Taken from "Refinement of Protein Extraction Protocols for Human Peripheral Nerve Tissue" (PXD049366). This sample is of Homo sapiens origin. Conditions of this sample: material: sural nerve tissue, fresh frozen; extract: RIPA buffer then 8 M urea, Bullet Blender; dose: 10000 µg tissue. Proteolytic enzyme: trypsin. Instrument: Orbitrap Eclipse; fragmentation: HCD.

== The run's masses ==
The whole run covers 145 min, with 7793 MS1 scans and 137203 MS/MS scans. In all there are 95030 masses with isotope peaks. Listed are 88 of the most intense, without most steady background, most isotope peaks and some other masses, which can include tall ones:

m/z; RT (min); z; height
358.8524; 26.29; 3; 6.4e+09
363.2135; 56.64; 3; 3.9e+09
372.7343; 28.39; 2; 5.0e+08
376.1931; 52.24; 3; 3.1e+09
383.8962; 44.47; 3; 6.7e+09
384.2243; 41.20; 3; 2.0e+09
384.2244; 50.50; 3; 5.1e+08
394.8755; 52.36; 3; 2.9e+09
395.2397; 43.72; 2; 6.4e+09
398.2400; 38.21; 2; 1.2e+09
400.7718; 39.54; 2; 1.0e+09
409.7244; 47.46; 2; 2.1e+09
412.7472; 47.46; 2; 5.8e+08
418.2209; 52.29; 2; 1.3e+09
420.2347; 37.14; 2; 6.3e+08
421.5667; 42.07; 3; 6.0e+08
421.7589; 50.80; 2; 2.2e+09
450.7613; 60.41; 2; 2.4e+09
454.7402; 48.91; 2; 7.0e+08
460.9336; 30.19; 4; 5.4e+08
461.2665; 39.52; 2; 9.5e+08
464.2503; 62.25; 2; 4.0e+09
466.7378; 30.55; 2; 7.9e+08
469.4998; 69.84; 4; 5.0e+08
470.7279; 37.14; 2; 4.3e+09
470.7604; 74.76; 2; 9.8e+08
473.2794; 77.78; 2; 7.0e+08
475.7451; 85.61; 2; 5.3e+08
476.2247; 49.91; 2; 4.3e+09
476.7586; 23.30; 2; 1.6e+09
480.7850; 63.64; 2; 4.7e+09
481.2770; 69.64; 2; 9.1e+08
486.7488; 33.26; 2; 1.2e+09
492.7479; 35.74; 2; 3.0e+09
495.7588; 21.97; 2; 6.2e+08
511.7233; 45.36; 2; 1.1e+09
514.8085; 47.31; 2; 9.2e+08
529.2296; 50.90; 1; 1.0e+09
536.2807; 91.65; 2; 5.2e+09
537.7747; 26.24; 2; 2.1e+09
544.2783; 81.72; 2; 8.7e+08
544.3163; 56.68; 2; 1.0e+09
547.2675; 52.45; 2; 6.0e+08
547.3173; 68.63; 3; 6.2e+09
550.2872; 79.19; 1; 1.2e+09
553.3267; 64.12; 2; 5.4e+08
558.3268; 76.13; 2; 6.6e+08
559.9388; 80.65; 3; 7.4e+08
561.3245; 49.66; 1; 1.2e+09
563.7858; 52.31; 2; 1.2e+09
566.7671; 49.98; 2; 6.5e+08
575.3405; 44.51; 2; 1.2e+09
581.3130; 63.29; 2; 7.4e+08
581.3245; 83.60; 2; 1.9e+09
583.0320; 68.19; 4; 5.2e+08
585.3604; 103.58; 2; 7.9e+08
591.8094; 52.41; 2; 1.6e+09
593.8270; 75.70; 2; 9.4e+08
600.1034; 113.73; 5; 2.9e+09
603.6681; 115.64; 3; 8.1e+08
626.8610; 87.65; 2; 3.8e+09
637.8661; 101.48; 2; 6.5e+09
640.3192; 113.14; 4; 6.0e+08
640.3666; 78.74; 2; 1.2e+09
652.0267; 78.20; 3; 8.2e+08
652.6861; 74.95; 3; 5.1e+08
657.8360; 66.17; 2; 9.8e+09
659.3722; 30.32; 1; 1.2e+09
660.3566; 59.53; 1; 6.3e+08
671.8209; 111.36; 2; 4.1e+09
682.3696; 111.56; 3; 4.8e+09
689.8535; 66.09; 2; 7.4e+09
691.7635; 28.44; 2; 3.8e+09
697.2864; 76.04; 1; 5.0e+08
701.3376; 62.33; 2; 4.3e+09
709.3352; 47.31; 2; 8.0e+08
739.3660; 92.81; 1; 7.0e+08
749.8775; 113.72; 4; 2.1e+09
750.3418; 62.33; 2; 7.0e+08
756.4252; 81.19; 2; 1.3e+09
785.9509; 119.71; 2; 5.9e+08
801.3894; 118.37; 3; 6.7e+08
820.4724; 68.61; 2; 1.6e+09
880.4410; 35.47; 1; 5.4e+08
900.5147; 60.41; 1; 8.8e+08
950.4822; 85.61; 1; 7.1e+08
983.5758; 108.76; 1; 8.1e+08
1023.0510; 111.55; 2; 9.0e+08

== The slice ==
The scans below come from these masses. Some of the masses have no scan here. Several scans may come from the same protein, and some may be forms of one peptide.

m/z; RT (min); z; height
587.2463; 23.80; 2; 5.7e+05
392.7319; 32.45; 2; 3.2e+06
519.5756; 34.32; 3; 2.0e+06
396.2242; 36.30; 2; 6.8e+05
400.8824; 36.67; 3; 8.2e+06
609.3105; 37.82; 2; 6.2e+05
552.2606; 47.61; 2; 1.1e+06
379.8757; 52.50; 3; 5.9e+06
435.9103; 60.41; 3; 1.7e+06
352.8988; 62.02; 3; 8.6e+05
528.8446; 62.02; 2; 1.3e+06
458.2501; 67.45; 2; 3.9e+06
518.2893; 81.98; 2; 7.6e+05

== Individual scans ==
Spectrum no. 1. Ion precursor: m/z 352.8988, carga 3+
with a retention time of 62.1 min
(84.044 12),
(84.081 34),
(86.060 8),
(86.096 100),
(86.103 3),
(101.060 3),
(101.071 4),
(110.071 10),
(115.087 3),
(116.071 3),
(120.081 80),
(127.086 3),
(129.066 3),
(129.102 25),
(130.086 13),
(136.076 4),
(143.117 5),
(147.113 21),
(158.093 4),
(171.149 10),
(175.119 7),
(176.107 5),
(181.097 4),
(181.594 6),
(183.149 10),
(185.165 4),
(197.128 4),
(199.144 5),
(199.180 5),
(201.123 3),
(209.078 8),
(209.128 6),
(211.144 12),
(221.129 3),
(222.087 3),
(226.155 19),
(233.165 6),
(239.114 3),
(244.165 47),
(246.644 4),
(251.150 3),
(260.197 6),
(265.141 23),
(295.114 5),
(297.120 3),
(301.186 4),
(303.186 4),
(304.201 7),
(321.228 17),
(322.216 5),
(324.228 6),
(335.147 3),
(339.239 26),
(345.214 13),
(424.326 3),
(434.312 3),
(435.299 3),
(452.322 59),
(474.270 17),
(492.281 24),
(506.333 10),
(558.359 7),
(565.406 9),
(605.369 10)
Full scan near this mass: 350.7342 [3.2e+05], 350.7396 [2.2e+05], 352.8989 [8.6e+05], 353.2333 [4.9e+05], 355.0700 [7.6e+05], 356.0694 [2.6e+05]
Proposed peptides:
1. KPLIIFTPK 99%
Protein: 2-oxoglutarate dehydrogenase complex component E1 (OGDH, Q02218) (or a close relative)
Ion assignments: {"y1": 147.113, "y2": 244.165, "y3": 345.214, "y4": 492.281, "y4(2+)": 246.644, "y5": 605.369, "y5(2+)": 303.186, "b2": 226.155, "b3": 339.239, "b4": 452.322, "b5": 565.406, "y1-18": 129.102, "y1-17": 130.086, "y4-18": 474.270, "b2-17": 209.128, "b3-18": 321.228, "b3-17": 322.216, "b4-18": 434.312, "b4-17": 435.299, "a4": 424.326, "int PL-28": 183.149, "int PL": 211.144, "int PLI": 324.228, "imm. K-17": 84.081, "imm. L/I": 86.096, "imm. F": 120.081}

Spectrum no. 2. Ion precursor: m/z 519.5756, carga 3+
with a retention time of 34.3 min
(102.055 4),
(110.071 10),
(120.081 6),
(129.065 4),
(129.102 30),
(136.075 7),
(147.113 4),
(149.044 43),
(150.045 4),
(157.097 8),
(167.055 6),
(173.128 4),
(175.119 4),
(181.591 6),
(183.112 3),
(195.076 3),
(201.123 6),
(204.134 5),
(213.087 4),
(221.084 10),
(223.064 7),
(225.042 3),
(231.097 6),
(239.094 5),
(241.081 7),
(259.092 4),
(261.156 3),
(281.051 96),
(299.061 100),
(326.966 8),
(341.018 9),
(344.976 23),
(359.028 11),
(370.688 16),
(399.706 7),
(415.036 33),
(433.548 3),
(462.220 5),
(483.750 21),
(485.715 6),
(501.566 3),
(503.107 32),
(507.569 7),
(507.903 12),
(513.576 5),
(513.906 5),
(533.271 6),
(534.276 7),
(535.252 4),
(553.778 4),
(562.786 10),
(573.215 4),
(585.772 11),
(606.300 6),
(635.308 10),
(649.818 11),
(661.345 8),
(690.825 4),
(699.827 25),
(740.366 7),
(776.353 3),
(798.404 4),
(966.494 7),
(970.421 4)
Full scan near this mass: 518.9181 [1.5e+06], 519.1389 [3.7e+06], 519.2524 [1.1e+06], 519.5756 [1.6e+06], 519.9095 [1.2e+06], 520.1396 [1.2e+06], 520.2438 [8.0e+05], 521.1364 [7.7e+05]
Proposed peptides:
1. EESSGTPAHQMNLR 99%
Protein: Fermitin family homolog 2 (FERMT2, Q96AC1)
Ion assignments: {"y1": 175.119, "y5": 661.345, "y6": 798.404, "y6(2+)": 399.706, "y8": 966.494, "y8(2+)": 483.750, "y9(2+)": 534.276, "y10(2+)": 562.786, "y11(2+)": 606.300, "y12(2+)": 649.818, "y12(3+)": 433.548, "b2": 259.092, "y10-18(2+)": 553.778, "b2-18": 241.081, "b6-18": 573.215, "a1": 102.055, "a2": 231.097, "prec-18(3+)": 513.576, "imm. H": 110.071, "prec-18(3+) 13C": 513.906}

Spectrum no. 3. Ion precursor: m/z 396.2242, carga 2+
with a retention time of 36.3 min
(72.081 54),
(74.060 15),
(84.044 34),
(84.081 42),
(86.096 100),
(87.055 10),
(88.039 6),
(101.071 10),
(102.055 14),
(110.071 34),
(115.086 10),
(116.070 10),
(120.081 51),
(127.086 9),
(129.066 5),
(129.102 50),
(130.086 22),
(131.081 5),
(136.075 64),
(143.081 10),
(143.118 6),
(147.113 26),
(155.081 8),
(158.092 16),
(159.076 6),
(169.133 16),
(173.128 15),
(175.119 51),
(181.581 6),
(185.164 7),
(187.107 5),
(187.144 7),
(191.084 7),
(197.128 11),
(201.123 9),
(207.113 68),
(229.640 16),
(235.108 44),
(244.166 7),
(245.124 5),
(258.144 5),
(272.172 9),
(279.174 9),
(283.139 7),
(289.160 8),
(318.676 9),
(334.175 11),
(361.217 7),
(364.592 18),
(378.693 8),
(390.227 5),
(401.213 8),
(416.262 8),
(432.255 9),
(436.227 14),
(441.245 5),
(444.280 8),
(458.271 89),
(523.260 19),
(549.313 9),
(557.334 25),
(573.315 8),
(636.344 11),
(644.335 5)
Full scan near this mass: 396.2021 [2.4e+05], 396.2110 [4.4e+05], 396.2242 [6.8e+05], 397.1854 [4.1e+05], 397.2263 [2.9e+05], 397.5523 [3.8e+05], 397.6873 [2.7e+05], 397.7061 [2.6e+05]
Proposed peptides:
1. AYVPVSR 80%
Protein: Ribose-5-phosphate isomerase (RPIA, P49247), if the peptide is right
Ion assignments: {"y1": 175.119, "y3": 361.217, "y4": 458.271, "y4(2+)": 229.640, "y5": 557.334, "y5(2+)": 279.174, "b2": 235.108, "b3": 334.175, "y1-17": 158.092, "y2-17": 245.124, "y4-17": 441.245, "a2": 207.113, "imm. V": 72.081, "imm. Y": 136.075}

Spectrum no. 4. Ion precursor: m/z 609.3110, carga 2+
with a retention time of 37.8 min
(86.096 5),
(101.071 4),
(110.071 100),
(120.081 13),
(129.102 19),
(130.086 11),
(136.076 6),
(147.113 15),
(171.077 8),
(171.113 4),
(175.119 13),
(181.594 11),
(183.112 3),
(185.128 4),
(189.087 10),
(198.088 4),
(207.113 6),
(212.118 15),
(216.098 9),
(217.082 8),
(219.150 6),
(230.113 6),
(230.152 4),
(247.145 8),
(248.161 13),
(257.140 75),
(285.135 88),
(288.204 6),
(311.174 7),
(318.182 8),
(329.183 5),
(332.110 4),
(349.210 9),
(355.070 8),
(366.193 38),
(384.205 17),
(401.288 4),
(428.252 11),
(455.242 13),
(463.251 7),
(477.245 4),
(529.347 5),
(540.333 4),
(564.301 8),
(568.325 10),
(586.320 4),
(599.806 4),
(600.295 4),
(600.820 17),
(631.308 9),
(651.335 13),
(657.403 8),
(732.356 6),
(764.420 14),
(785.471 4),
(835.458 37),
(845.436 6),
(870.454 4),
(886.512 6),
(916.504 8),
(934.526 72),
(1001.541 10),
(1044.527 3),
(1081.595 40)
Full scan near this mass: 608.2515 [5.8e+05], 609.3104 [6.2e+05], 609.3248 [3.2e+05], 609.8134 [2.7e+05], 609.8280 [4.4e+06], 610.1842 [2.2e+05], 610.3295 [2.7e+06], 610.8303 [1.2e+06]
Proposed peptides:
1. SEDTQQQIIR 90%
Protein: AP-3 complex subunit sigma-1 (AP3S1, Q92572)
Ion assignments: {"y1": 175.119, "y2": 288.204, "y3": 401.288, "y4": 529.347, "y5": 657.403, "y6": 785.471, "y7": 886.512, "y8": 1001.541, "b2": 217.082, "b3": 332.110, "a2": 189.087, "imm. L/I": 86.096, "imm. Q": 101.071}

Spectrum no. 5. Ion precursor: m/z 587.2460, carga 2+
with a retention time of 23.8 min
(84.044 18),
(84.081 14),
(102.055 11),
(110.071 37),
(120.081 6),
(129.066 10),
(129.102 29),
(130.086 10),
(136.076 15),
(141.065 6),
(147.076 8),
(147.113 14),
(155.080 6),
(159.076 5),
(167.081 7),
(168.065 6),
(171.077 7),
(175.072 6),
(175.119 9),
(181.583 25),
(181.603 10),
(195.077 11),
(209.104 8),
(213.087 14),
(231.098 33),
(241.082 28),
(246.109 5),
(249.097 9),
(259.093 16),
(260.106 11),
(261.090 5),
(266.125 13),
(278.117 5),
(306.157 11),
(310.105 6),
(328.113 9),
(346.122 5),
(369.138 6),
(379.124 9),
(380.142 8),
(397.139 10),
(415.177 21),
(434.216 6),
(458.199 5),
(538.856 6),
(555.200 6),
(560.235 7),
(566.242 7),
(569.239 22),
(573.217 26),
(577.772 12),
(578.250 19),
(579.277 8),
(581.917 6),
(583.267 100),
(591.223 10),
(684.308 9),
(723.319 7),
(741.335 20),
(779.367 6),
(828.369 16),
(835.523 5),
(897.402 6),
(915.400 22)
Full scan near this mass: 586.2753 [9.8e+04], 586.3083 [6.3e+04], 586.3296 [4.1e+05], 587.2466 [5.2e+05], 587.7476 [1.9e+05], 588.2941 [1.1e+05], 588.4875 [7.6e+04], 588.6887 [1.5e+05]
Against scan 2, the neutral mass is about 383.23 Da lighter. The peaks in common include scan 2's b2. Shifted by that mass, divided by the ion's charge: that scan's y5 to 278.117 (y2 here), y6 to 415.177 (y3 here), y8 to 583.267 (y5 here), y12(2+) to 458.199 (y9(2+) here).
Proposed peptides:
1. EESSGTPAHQM 99%
Protein: Fermitin family homolog 2 (FERMT2, Q96AC1)
Ion assignments: {"y2": 278.117, "y3": 415.177, "y5": 583.267, "y6": 684.308, "y7": 741.335, "y8": 828.369, "y9": 915.400, "y9(2+)": 458.199, "b2": 259.093, "b3": 346.122, "b6": 591.223, "y2-18": 260.106, "y2-17": 261.090, "y5-17": 566.242, "y7-18": 723.319, "b2-18": 241.082, "b3-18": 328.113, "b6-18": 573.217, "a1": 102.055, "a2": 231.098, "int GT-18": 141.065, "int SS-28": 147.076, "int GT": 159.076, "int SS": 175.072, "int AH": 209.104, "int SGT": 246.109, "int HQ": 266.125, "int PAH": 306.157, "int PAHQ": 434.216, "imm. E-18": 84.044, "imm. H": 110.071}

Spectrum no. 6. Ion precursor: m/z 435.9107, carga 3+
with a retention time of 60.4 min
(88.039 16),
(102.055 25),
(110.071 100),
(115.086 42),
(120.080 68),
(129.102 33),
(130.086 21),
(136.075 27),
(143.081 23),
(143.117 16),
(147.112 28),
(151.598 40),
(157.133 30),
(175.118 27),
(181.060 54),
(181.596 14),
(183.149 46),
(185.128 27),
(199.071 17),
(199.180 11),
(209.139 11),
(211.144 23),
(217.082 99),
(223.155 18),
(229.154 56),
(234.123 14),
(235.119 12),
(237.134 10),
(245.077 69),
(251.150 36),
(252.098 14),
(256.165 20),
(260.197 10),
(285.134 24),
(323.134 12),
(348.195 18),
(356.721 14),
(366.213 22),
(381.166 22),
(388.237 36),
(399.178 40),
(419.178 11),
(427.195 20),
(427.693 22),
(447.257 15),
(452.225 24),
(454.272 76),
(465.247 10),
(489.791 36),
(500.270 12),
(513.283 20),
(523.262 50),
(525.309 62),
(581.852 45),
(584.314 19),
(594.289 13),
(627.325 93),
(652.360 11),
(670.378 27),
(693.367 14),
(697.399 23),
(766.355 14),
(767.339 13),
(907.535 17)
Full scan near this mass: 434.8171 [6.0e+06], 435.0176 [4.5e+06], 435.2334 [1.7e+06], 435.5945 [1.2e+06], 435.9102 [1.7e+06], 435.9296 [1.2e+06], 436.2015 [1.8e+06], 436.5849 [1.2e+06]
Proposed peptides:
1. KEELIGIAYNR 90%
Protein: Fermitin family homolog 2 (FERMT2, Q96AC1)
Ion assignments: {"y1": 175.118, "y3": 452.225, "y4": 523.262, "y6": 693.367, "b4": 500.270, "b6": 670.378, "b6-18": 652.360, "imm. E": 102.055, "imm. Y": 136.075}
Likely co-fragmented peptide: AAIAAPILHVNSK [z=3] - b2 143.081, y1 147.112, b3 256.165, y4 447.257, y5 584.314, y6 697.399, y8 907.535

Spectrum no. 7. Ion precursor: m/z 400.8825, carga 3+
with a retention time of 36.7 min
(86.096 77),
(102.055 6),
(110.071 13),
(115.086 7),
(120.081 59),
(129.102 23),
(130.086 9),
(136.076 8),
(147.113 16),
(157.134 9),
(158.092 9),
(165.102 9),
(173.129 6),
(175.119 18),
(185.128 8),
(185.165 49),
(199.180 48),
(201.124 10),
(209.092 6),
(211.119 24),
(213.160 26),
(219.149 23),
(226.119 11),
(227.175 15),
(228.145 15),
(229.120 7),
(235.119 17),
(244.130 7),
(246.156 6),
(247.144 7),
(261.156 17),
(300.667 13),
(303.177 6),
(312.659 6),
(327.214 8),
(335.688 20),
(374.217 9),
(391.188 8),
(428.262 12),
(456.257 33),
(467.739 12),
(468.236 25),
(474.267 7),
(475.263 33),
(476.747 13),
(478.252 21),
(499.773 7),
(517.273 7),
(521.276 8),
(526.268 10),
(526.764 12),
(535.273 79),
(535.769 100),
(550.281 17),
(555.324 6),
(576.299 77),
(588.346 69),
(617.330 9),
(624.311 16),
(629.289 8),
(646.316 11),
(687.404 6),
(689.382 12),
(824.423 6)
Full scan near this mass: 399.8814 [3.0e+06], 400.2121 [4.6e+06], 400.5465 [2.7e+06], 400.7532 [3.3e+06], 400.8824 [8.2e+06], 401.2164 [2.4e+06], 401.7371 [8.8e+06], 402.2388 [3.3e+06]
Proposed peptides:
1. ERPETSAALAR 75%
Protein: Coiled-coil domain-containing protein R3HCC1L (R3HCC1L, Q7Z5L2), if the peptide is right
Ion assignments: {"y1": 175.119, "y2": 246.156, "y6": 588.346, "y1-17": 158.092, "y2-18": 228.145, "a1": 102.055, "imm. L/I": 86.096}

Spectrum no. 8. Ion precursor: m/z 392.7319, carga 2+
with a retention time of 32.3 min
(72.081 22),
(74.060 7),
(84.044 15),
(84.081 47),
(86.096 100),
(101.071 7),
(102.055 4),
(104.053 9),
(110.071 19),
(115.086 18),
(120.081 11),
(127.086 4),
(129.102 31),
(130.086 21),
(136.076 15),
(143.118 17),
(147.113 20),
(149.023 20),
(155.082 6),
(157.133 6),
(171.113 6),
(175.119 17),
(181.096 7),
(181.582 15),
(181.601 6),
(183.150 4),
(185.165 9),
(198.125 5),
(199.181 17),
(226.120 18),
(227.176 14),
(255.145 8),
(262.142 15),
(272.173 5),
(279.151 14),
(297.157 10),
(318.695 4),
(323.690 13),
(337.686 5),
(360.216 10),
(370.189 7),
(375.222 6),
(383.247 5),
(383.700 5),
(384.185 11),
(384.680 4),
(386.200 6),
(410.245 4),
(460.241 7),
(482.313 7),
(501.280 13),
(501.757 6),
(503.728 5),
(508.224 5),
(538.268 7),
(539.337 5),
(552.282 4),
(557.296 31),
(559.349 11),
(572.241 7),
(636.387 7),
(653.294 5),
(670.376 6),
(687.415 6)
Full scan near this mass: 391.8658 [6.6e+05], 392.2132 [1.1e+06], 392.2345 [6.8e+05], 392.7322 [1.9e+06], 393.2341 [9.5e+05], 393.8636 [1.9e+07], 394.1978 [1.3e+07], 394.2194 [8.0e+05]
Proposed peptides:
1. PQALLDK 98%
Protein: Fermitin family homolog 2 (FERMT2, Q96AC1)
Ion assignments: {"y1": 147.113, "y2": 262.142, "y3": 375.222, "y5": 559.349, "y6": 687.415, "b2": 226.120, "b3": 297.157, "b4": 410.245, "y1-18": 129.102, "y1-17": 130.086, "y6-17": 670.376, "b3-18": 279.151, "a2": 198.125, "imm. Q-17": 84.044, "imm. K-17": 84.081, "imm. L/I": 86.096, "imm. Q": 101.071}

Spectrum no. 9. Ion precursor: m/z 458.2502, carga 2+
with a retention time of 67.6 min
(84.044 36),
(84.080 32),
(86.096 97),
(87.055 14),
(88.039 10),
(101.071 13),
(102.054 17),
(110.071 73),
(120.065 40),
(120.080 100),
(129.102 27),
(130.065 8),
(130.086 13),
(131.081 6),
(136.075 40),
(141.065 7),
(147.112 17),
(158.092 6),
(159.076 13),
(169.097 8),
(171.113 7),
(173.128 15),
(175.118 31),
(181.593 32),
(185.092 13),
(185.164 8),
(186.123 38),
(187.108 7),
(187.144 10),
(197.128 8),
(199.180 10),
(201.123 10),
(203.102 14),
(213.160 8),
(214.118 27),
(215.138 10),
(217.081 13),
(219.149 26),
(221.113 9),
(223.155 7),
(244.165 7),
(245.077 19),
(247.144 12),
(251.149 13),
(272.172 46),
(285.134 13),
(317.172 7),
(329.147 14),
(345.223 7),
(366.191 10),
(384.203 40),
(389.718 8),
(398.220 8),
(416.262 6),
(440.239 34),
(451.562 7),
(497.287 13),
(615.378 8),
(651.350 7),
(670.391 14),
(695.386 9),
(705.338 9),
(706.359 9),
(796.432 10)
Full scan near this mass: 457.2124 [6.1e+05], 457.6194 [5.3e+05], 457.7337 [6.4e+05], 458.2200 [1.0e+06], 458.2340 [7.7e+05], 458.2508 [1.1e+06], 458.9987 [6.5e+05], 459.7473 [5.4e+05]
Proposed peptides:
1. VFHLPTTT 95%
Protein: 2-oxoglutarate dehydrogenase complex component E1 (OGDH, Q02218)
Ion assignments: {"y1": 120.065, "y2": 221.113, "b2": 247.144, "b3": 384.203, "b4": 497.287, "b6": 695.386, "b7": 796.432, "y1-18": 102.054, "y2-18": 203.102, "y6-18": 651.350, "b3-18": 366.191, "b7-18(2+)": 389.718, "a2": 219.149, "int FHL": 398.220, "imm. L/I": 86.096, "imm. H": 110.071, "imm. F": 120.080}

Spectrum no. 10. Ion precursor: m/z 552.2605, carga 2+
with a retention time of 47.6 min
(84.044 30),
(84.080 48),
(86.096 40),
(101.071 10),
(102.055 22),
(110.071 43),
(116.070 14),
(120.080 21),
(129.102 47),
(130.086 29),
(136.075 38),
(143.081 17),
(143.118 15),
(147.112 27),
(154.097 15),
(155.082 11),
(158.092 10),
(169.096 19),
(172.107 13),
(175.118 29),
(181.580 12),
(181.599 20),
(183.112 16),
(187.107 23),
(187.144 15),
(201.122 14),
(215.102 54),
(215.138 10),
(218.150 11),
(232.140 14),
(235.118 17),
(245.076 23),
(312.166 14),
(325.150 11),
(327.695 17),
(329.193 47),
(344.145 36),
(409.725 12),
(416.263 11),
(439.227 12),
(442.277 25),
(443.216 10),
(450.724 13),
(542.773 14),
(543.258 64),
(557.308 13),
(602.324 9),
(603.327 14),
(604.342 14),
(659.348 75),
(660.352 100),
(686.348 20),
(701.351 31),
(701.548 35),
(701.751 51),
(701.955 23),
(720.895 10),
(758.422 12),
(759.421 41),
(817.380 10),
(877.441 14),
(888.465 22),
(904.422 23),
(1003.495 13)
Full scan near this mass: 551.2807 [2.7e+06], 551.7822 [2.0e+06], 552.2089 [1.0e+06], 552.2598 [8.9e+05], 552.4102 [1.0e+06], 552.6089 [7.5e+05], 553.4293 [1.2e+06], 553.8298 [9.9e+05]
Proposed peptides:
1. QASMEDIPGR 99%
Protein: Latexin (LXN, Q9BS40)
Ion assignments: {"y1": 175.118, "y2": 232.140, "y3": 329.193, "y4": 442.277, "y5": 557.308, "y6": 686.348, "y7": 817.380, "y8": 904.422, "y1-17": 158.092, "y3-17": 312.166, "a1": 101.071, "a2": 172.107, "prec-18(2+)": 543.258, "imm. E-18": 84.044, "imm. L/I": 86.096, "imm. E": 102.055}
Likely co-fragmented peptide: VDEVGGEALGR [z=2] - b2 215.102, b3 344.145, y4 416.263, b4 443.216, y6 602.324, y7 659.348

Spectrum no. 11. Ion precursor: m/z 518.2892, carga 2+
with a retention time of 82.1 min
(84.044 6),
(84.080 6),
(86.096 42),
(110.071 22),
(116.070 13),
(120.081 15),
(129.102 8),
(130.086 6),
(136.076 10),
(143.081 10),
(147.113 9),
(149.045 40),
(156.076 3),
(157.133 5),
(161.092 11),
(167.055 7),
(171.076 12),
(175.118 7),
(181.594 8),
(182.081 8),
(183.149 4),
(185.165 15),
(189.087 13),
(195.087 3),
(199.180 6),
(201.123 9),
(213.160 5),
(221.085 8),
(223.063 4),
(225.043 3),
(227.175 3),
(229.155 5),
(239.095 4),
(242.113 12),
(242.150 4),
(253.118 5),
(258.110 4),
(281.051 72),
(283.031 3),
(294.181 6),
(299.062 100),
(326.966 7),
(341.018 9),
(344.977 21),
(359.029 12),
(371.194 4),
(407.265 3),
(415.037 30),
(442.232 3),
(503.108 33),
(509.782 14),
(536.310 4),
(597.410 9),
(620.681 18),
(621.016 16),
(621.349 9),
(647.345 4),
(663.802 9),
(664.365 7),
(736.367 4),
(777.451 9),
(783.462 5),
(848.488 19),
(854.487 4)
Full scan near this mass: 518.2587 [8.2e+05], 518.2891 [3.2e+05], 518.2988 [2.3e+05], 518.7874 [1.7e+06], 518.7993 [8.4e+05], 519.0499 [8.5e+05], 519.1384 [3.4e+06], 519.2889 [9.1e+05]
Proposed peptides: no confident match

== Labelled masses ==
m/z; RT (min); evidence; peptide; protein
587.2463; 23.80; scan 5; EESSGTPAHQM; FERMT2
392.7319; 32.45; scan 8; PQALLDK; FERMT2
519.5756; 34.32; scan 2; EESSGTPAHQMNLR; FERMT2
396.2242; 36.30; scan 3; AYVPVSR (uncertain); RPIA, if the peptide is right
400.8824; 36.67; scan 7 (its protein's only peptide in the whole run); ERPETSAALAR (uncertain); R3HCC1L, if the peptide is right (rests on one peptide)
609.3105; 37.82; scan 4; SEDTQQQIIR; AP3S1
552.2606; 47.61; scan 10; QASMEDIPGR; LXN
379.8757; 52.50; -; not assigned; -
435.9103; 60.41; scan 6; KEELIGIAYNR; FERMT2
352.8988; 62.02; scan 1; KPLIIFTPK; OGDH (or a close relative)
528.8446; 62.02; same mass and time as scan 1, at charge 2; KPLIIFTPK; OGDH (or a close relative)
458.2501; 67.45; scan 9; VFHLPTTT; OGDH
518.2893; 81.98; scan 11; not assigned; -

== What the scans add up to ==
- Scans 1 and 9: 2 peptides of 2-oxoglutarate dehydrogenase complex component E1 (OGDH, Q02218). These scans cover residues 185-192 and 852-860 of its 1023 residues. 1 of the peptides could also come from a close relative.
- Scans 2, 5, 6 and 8: 4 peptides of Fermitin family homolog 2 (FERMT2, Q96AC1). These scans cover residues 239-245, 411-424 and 582-592 of its 680 residues.